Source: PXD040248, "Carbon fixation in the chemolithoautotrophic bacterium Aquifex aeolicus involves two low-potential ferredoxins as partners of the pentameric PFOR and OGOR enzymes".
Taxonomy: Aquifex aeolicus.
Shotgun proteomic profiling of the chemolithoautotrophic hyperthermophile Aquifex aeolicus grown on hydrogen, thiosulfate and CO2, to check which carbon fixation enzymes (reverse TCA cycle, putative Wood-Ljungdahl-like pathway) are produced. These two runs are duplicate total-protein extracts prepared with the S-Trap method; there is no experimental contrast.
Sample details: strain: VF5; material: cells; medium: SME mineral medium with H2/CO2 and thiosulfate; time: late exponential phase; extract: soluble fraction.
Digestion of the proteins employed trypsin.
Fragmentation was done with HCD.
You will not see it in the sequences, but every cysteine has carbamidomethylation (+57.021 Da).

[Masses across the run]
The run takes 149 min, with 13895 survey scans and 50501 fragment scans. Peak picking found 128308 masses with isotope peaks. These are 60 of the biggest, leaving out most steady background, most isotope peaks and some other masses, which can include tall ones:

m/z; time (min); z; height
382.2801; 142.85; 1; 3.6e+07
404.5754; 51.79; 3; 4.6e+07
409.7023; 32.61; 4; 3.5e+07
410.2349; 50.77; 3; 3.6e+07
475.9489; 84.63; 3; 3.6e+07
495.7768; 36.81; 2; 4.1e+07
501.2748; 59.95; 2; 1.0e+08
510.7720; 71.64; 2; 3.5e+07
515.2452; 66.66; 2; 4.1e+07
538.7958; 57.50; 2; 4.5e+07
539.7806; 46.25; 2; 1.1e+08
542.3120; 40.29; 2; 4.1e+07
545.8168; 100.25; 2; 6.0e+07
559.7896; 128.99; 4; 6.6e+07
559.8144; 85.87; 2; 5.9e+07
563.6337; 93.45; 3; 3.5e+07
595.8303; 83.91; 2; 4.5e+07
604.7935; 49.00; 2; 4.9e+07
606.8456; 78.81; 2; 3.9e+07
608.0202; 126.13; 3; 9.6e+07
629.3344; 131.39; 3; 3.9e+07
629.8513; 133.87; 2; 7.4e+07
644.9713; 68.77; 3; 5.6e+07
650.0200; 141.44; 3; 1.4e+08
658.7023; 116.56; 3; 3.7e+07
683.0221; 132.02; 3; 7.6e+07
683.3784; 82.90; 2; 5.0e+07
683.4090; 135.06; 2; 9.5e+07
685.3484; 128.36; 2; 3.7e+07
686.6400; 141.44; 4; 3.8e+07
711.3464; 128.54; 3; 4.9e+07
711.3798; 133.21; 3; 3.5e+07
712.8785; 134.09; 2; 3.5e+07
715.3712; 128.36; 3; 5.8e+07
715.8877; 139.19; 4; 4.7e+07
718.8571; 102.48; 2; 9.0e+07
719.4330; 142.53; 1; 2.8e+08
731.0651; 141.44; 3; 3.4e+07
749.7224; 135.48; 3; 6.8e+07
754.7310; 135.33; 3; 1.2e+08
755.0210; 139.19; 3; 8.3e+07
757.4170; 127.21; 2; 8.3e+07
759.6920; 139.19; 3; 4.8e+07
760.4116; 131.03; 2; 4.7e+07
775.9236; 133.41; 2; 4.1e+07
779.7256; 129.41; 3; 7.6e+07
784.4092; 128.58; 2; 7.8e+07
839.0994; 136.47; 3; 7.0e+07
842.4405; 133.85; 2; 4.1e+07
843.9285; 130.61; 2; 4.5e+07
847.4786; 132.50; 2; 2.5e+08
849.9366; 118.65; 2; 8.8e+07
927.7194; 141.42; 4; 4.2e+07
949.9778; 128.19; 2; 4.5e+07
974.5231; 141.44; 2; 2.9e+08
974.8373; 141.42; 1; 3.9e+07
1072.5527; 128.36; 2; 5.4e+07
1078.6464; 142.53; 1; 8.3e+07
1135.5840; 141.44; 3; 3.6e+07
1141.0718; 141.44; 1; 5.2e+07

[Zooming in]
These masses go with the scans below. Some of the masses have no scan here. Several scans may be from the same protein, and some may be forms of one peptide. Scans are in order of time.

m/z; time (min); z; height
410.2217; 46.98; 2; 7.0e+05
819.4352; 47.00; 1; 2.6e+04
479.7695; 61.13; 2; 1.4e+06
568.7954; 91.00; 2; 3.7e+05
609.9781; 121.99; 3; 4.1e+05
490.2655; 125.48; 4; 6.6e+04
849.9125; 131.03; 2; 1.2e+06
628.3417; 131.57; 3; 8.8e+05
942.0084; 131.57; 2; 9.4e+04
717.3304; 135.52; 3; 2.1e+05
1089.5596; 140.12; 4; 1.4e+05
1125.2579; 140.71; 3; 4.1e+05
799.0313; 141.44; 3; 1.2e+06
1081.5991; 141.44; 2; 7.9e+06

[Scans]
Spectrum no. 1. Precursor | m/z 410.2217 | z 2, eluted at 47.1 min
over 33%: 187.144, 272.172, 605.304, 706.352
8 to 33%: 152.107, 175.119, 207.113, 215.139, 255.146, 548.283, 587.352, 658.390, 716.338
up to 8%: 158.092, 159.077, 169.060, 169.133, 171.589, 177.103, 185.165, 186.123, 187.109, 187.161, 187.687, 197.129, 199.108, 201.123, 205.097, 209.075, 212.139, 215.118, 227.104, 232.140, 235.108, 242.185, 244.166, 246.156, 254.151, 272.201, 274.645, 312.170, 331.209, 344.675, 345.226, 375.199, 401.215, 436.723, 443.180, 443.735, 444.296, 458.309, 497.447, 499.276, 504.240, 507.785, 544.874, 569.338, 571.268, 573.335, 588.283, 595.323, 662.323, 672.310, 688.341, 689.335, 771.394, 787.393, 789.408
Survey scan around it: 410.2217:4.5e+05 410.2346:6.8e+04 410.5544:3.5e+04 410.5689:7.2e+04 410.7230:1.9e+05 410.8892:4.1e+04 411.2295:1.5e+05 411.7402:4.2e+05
Top candidate: LTGFEPR [0.99]
Annotation:
y(1)-NH3+ 158.09
int(TG) 159.08
y(1)+ 175.12
int(GF-CO) 177.10
a(2)+ 187.14
b(2)-H2O+ 197.13
int(EP-CO) 199.11
int(GF) 205.10
b(2)+ 215.14
int(EP) 227.10
a(3)+ 244.17
b(3)-H2O+ 254.15
y(2)-NH3+ 255.15
y(2)+ 272.17
y(4)++ 274.65
y(6)-H2O++ 344.68
y(3)+ 401.22
y(4)+ 548.28
y(5)-NH3+ 588.28
y(5)+ 605.30
y(6)-H2O+ 688.34
y(6)+ 706.35

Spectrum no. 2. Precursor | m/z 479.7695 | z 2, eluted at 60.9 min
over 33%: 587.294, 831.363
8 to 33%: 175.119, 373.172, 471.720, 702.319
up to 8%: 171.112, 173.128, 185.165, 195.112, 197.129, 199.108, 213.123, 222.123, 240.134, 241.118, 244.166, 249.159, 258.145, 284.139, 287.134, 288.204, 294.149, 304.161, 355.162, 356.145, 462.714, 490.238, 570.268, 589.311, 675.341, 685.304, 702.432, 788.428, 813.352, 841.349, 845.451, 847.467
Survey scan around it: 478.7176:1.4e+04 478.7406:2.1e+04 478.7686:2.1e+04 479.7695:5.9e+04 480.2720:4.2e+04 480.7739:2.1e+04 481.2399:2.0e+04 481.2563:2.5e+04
Top candidate: IGISNADIR [0.90]
Annotation:
b(2)+ 171.11
y(1)+ 175.12
y(2)+ 288.20
y(6)+ 675.34
y(7)+ 788.43
y(8)+ 845.45

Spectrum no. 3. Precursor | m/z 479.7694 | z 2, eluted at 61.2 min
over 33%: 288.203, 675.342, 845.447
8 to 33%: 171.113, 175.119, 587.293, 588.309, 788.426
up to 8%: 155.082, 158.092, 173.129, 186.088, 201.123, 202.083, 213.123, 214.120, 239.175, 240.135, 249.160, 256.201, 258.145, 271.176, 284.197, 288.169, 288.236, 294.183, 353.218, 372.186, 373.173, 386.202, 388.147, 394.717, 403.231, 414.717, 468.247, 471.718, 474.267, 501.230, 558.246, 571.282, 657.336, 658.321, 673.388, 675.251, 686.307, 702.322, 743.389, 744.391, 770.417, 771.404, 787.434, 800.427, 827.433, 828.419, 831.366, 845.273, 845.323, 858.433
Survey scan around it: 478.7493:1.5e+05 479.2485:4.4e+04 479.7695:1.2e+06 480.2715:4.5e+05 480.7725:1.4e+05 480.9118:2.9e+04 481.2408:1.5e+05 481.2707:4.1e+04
The same precursor as scan 2 and at about the same time. Recurring here: scan 2's b(2)+, y(1)+, y(2)+, y(6)+, y(7)+ and y(8)+.
Top candidate: IGISNADIR [0.99]
Annotation:
y(1)-NH3+ 158.09
b(2)+ 171.11
int(IS-CO) 173.13
y(1)+ 175.12
int(NA) 186.09
int(IS) 201.12
int(SN) 202.08
int(GIS-H2O) 240.14
a(3)+ 256.20
int(GIS) 258.15
y(2)-NH3+ 271.18
b(3)+ 284.20
y(2)+ 288.20
b(4)-H2O+ 353.22
int(GISN) 372.19
y(3)-NH3+ 386.20
int(SNAD) 388.15
y(7)++ 394.72
y(3)+ 403.23
y(8)-NH3++ 414.72
b(5)-NH3+ 468.25
y(4)+ 474.27
y(5)-NH3+ 571.28
y(5)+ 588.31
y(6)-H2O+ 657.34
y(6)-NH3+ 658.32
y(6)+ 675.34
y(7)-H2O+ 770.42
y(7)-NH3+ 771.40
y(7)+ 788.43
y(8)-H2O+ 827.43
y(8)-NH3+ 828.42
y(8)+ 845.45

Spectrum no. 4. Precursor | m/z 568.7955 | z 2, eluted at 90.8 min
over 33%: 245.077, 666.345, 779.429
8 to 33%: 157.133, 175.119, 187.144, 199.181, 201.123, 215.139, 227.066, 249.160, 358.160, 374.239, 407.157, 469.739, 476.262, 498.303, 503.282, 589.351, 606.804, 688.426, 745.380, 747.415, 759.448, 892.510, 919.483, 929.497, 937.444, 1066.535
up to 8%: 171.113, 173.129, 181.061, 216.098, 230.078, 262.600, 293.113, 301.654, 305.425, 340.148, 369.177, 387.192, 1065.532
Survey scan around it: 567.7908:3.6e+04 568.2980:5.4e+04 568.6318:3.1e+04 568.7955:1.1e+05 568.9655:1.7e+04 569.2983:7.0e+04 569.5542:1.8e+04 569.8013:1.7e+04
Top candidate: EDLLYENLK [0.99]
Annotation:
b(2)-H2O+ 227.07
b(2)+ 245.08
int(YE) 293.11
b(3)-H2O+ 340.15
b(3)+ 358.16
y(3)+ 374.24
int(YEN) 407.16
y(4)+ 503.28
y(5)+ 666.35
y(6)+ 779.43
y(7)+ 892.51

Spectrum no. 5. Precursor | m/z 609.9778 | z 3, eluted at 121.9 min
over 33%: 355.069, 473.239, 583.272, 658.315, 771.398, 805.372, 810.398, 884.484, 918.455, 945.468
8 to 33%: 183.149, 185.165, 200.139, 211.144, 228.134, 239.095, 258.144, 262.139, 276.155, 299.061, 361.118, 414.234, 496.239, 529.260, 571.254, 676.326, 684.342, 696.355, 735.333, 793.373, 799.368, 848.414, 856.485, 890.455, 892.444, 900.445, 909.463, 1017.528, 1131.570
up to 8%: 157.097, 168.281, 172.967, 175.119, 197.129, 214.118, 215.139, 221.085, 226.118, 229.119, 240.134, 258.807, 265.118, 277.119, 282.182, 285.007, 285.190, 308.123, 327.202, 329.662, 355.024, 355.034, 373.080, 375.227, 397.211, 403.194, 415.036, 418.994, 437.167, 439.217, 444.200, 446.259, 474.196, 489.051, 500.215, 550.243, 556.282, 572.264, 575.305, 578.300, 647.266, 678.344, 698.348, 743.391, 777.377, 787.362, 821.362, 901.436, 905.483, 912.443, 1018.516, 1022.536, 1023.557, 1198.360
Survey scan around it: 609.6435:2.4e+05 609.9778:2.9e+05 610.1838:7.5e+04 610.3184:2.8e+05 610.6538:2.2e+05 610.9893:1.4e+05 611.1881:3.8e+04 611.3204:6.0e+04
Top candidate: KGVEDFELVNLSGYEK at M+1 [0.99]
Annotation:
int(GV) 157.10
int(NL-CO) 200.14
int(VN) 214.12
int(NL) 228.13
int(VE) 229.12
y(2)-H2O+ 258.14
y(2)+ 276.16
int(FE) 277.12
b(3)+ 285.19
int(SGY) 308.12
int(LVN) 327.20
b(6)-H2O++ 329.66
b(4)-NH3+ 397.21
b(7)++ 403.19
b(4)+ 414.23
int(SGYE) 437.17
y(3)+ 439.22
y(4)+ 496.24
b(5)+ 529.26
y(5)+ 583.27
b(6)-H2O+ 658.32
b(6)+ 676.33
y(6)-H2O+ 678.34
y(6)+ 696.36
y(12)-H2O++ 698.35
a(7)+ 777.38
b(7)-H2O+ 787.36
y(7)-NH3+ 793.37
b(7)+ 805.37
y(7)+ 810.40
a(8)+ 890.46
y(8)-NH3+ 892.44
b(8)-H2O+ 900.45
b(8)-NH3+ 901.44
y(8)+ 909.46
b(8)+ 918.46
b(9)+ 1017.53
b(10)+ 1131.57

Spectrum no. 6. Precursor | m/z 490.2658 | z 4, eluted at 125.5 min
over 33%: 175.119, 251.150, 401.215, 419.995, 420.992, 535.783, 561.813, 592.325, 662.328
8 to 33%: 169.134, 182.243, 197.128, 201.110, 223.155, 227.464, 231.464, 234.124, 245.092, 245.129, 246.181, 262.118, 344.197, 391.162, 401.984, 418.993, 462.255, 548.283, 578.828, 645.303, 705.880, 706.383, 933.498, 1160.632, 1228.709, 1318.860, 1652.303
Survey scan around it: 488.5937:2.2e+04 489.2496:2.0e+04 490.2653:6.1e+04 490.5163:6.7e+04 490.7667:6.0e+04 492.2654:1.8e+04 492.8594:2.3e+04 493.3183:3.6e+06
Top candidate: HLGFNRPTFLINFPER [0.99]
Annotation:
y(1)+ 175.12
y(3)++ 201.11
a(2)+ 223.16
int(FN-CO) 234.12
int(FP) 245.13
b(2)+ 251.15
int(FN) 262.12
y(3)+ 401.22
b(8)++ 462.26
b(9)++ 535.78
y(4)+ 548.28
b(10)++ 592.33
y(5)-NH3+ 645.30
y(5)+ 662.33
b(12)++ 705.88
b(12)++ M+1 706.38

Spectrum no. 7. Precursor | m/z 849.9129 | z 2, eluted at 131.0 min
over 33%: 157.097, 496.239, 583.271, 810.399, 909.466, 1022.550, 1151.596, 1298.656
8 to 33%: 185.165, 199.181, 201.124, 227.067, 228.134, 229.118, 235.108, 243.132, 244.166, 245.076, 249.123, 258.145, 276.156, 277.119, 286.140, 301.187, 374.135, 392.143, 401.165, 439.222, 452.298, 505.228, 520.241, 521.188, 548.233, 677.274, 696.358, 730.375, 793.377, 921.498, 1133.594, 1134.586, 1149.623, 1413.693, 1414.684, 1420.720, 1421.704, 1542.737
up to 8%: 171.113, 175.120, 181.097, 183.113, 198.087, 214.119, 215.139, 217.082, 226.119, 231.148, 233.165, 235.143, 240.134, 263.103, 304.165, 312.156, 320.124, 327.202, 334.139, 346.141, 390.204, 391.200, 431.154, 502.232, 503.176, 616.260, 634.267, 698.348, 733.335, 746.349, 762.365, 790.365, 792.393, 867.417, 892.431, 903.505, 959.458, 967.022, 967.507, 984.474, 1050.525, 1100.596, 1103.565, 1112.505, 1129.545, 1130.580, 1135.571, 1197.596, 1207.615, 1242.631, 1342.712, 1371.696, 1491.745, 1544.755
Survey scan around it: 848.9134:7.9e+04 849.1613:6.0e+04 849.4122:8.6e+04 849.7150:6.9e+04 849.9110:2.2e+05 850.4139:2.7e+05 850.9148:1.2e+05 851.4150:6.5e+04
Top candidate: GVEDFELVNLSGYEK [0.99]
Annotation:
b(2)+ 157.10
int(LS-H2O) 183.11
int(LS) 201.12
int(VN) 214.12
int(EL-CO) 215.14
int(ED-CO) 217.08
int(ED-H2O) 227.07
int(NL) 228.13
int(VE) 229.12
int(DF-CO) 235.11
int(EL) 243.13
int(ED) 245.08
int(FE-CO) 249.12
a(3)+ 258.15
int(DF) 263.10
y(2)+ 276.16
int(FE) 277.12
b(3)+ 286.14
int(LVN) 327.20
int(EDF-H2O) 374.14
int(FEL) 390.20
int(EDF) 392.14
b(4)+ 401.17
y(3)+ 439.22
y(4)+ 496.24
int(DFEL) 505.23
a(5)+ 520.24
int(EDFE) 521.19
b(5)+ 548.23
y(5)+ 583.27
b(6)+ 677.27
y(6)+ 696.36
y(12)-H2O++ 698.35
a(7)+ 762.37
b(7)+ 790.37
y(7)-H2O+ 792.39
y(7)-NH3+ 793.38
y(7)+ 810.40
y(8)-NH3+ 892.43
y(8)+ 909.47
y(9)+ 1022.55
y(10)-H2O+ 1133.59
y(10)-NH3+ 1134.59
y(10)+ 1151.60
y(11)+ 1298.66
y(12)+ 1413.69
y(13)+ 1542.74

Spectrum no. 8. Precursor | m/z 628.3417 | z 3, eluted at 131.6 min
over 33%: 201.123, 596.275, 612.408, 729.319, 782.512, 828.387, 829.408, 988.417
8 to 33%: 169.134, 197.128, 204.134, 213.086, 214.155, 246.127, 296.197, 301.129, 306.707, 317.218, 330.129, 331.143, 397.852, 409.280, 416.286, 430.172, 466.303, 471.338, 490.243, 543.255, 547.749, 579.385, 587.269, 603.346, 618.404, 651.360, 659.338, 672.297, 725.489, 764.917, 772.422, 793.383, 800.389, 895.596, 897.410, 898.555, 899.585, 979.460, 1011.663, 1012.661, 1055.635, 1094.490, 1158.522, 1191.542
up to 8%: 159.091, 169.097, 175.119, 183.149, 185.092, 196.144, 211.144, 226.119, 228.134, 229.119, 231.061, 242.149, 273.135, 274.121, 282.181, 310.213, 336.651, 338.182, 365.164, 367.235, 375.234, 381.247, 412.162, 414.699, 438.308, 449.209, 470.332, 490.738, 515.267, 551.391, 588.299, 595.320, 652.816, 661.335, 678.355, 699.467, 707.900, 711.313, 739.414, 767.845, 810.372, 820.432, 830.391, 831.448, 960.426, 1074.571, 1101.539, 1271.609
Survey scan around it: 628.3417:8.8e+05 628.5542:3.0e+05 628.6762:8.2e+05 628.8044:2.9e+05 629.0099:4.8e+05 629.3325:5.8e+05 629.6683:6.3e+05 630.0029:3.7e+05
Top candidate: HYEIEGVCIGLPVVLGK [0.99]
Annotation:
int(PV-CO) 169.13
int(LP-CO) 183.15
int(PV) 197.13
y(2)+ 204.13
int(LP) 211.14
int(CI-CO) 246.13
a(2)+ 273.14
int(CI) 274.12
int(PVV) 296.20
b(2)+ 301.13
y(6)++ 306.71
int(LPV) 310.21
y(3)+ 317.22
int(CIG) 331.14
b(5)++ 336.65
b(6)++ 365.16
int(GLPV) 367.24
int(IGLP) 381.25
int(LPVV) 409.28
b(3)-H2O+ 412.16
b(7)++ 414.70
y(4)+ 416.29
b(3)+ 430.17
int(PVVLG) 466.30
b(4)+ 543.26
y(6)+ 612.41
b(5)+ 672.30
b(6)-H2O+ 711.31
y(7)+ 725.49
b(6)+ 729.32
y(8)+ 782.51
a(7)+ 800.39
b(7)-H2O+ 810.37
b(7)+ 828.39
y(9)+ 895.60
a(8)+ 960.43
b(8)+ 988.42
y(10)+ 1055.64
b(10)+ 1158.52
b(11)+ 1271.61

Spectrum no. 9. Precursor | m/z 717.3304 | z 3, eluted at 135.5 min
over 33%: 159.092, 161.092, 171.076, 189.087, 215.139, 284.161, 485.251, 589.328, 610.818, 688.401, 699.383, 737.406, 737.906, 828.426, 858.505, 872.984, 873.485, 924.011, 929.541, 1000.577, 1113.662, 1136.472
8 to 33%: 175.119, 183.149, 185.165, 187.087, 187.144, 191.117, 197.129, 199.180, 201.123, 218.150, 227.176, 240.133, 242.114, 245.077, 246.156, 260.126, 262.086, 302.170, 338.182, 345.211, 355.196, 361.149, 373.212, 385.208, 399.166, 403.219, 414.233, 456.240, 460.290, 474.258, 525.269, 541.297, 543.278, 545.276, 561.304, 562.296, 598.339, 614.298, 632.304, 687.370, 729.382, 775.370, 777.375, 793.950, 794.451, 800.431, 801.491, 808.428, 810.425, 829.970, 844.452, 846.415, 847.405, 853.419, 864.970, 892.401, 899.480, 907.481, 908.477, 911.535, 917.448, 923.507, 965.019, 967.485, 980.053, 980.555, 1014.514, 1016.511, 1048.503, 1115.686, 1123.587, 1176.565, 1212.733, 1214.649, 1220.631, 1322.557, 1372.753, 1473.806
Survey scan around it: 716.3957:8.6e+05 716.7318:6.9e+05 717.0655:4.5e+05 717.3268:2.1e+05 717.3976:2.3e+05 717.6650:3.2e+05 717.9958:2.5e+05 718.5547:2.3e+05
Top candidate: KGIDFSEDEDWETLFYR [0.99]
Annotation:
immonium W 159.09
y(1)+ 175.12
y(2)+ 338.18
b(4)+ 414.23
y(3)+ 485.25
b(5)+ 561.30
y(4)+ 598.34
y(5)+ 699.38
b(7)+ 777.38
y(6)+ 828.43
b(8)+ 892.40
y(7)+ 1014.51
b(10)+ 1136.47
b(11)+ 1322.56
Looks chimeric with: STLTSAITCVLAAGLVEGGKAK (3+), giving b(2)+ 189.09, y(2)+ 218.15, b(3)+ 302.17, b(4)+ 403.22, y(5)+ 460.29, y(6)+ 589.33, y(7)+ 688.40, y(9)+ 858.51, y(10)+ 929.54, y(11)+ 1000.58, y(12)+ 1113.66, y(13)+ 1212.73, y(15)+ 1473.81

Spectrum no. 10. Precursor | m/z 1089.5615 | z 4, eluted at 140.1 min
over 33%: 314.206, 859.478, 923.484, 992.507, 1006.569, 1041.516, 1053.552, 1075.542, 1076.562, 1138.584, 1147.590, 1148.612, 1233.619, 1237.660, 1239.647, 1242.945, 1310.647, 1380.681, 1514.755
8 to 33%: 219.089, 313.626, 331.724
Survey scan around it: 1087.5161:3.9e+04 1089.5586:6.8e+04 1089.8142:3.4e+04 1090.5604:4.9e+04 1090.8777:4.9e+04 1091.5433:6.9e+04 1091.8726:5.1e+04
Top candidate: TLVLGTHGDLMVPVTSHSFIGDKPIEEVFSASEIDELIEK at M+2 [0.60] or anything else [0.40]
Annotation:
b(3)+ 314.21
y(7)+ 859.48
b(18)++ 923.48
b(20)++ 1053.55
y(9)+ 1075.54
b(11)+ 1138.58
y(11)+ 1233.62
b(12)+ 1237.66
y(12)+ 1380.68

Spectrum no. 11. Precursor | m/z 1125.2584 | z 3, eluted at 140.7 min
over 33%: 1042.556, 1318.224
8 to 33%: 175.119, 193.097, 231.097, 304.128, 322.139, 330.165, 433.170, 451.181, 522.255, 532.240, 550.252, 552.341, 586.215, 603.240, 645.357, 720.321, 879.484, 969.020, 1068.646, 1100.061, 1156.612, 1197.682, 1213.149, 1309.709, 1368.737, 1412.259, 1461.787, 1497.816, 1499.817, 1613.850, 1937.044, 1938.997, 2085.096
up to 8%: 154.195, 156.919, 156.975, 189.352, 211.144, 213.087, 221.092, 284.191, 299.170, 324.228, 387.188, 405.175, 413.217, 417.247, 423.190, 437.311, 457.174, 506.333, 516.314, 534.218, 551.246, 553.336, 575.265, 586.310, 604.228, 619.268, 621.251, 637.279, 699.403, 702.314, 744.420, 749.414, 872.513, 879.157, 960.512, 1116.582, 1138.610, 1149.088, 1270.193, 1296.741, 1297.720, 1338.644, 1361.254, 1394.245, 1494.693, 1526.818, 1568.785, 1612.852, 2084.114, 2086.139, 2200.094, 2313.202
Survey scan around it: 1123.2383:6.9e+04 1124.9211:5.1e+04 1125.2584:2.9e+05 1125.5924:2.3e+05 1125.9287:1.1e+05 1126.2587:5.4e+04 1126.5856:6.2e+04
Top candidate: GYTEVSTPLLLDFPNLDSNVEPVKVEVLER at M+1 [0.99]
Annotation:
y(1)+ 175.12
a(2)+ 193.10
int(PL) 211.14
int(TE-H2O) 213.09
b(2)+ 221.09
int(TE) 231.10
b(3)-H2O+ 304.13
b(3)+ 322.14
int(PLL) 324.23
int(TEV) 330.17
y(3)+ 417.25
a(4)+ 423.19
b(4)-H2O+ 433.17
int(PLLL) 437.31
b(4)+ 451.18
y(4)+ 516.31
a(5)+ 522.26
b(5)-H2O+ 532.24
b(5)+ 550.25
int(PLLLD) 552.34
int(PVKVE) 553.34
b(6)-H2O+ 619.27
b(6)+ 637.28
y(5)+ 645.36
int(PLLLDF) 699.40
b(7)-H2O+ 720.32
y(6)+ 744.42
y(13)++ 749.41
y(7)+ 872.51
y(17)-NH3++ 960.51
y(17)++ 969.02
y(18)++ 1042.56
y(9)+ 1068.65
y(19)++ 1100.06
y(20)++ 1156.61
y(10)+ 1197.68
y(21)++ 1213.15
y(11)+ 1296.74
y(23)-NH3++ 1309.71
y(23)++ 1318.22
y(24)++ 1368.74
y(25)++ 1412.26
y(26)++ 1461.79
y(13)+ 1497.82
b(28)-NH3++ 1526.82
y(14)+ 1612.85
y(14)+ M+1 1613.85
y(17)+ 1937.04
y(18)+ 2084.11

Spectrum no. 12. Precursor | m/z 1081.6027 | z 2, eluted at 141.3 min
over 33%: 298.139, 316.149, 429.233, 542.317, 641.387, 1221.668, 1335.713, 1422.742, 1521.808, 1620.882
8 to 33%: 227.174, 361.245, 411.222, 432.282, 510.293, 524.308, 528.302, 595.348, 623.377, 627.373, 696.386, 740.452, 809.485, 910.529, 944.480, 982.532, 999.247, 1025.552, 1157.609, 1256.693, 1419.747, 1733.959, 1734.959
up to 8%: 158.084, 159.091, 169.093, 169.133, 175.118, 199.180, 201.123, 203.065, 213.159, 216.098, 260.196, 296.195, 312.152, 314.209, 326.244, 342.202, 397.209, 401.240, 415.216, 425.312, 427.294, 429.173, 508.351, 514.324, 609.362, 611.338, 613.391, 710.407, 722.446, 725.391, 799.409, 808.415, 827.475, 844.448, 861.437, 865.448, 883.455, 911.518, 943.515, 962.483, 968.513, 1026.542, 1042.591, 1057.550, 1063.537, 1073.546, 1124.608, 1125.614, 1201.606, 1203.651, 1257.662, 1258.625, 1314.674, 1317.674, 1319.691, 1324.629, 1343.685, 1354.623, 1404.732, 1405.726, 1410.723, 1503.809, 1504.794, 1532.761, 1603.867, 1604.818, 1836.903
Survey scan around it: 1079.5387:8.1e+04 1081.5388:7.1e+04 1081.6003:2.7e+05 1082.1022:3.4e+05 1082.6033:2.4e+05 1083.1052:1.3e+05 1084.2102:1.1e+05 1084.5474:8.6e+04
Top candidate: DSIIIVVSNPVDTLTYATIK [0.99]
Annotation:
int(II-CO) 199.18
int(SI) 201.12
b(2)+ 203.07
int(IV) 213.16
int(II) 227.17
y(2)+ 260.20
int(SII-H2O) 296.20
b(3)-H2O+ 298.14
int(PVD) 312.15
int(SII) 314.21
b(3)+ 316.15
int(IIV) 326.24
y(3)+ 361.25
a(4)+ 401.24
b(4)-H2O+ 411.22
int(IIVV) 425.31
b(4)+ 429.23
y(4)+ 432.28
a(5)+ 514.32
b(5)-H2O+ 524.31
b(5)+ 542.32
y(5)+ 595.35
y(11)++ 611.34
a(6)+ 613.39
b(6)-H2O+ 623.38
b(6)+ 641.39
y(6)+ 696.39
b(7)-H2O+ 722.45
b(7)+ 740.45
y(7)+ 809.49
b(8)+ 827.48
y(8)+ 910.53
y(9)+ 1025.55
y(10)+ 1124.61
y(10)+ M+1 1125.61
y(11)-H2O+ 1203.65
y(11)+ 1221.67
y(12)+ 1335.71
y(13)-H2O+ 1404.73
y(13)-NH3+ 1405.73
y(13)+ 1422.74
y(14)-H2O+ 1503.81
y(14)-NH3+ 1504.79
y(14)+ 1521.81
y(15)-NH3+ 1603.87
y(15)+ 1620.88
y(16)+ 1733.96
y(16)+ M+1 1734.96

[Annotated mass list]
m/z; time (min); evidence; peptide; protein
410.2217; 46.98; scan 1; LTGFEPR; mdh2
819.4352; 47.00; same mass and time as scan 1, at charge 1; LTGFEPR; mdh2
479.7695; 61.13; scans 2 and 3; IGISNADIR; mdh2
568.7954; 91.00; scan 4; EDLLYENLK; mdh2
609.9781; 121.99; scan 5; KGVEDFELVNLSGYEK at M+1; mdh2
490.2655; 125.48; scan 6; HLGFNRPTFLINFPER; genX
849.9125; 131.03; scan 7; GVEDFELVNLSGYEK; mdh2
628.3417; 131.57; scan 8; HYEIEGVCIGLPVVLGK; mdh2
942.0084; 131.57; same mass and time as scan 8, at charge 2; HYEIEGVCIGLPVVLGK; mdh2
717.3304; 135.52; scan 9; KGIDFSEDEDWETLFYR; genX
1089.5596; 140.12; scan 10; TLVLGTHGDLMVPVTSHSFIGDKPIEEVFSASEIDELIEK at M+2 (uncertain); mdh2, if the peptide is right
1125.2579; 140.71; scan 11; GYTEVSTPLLLDFPNLDSNVEPVKVEVLER at M+1; genX
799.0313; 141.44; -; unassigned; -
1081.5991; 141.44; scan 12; DSIIIVVSNPVDTLTYATIK; mdh2

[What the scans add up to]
- Scans 1, 2, 3, 4, 5, 7, 8 and 12: 7 peptides of Malate dehydrogenase 2 (mdh2, O67581). These scans cover residues 107-115, 130-156, 178-186 and 278-310 of its 334 residues. Scan 10 may belong here too.
- Scans 6, 9 and 11: 3 peptides of Elongation factor P--(R)-beta-lysine ligase homolog (genX, O66963). These scans cover residues 22-51, 161-177 and 185-200 of its 293 residues.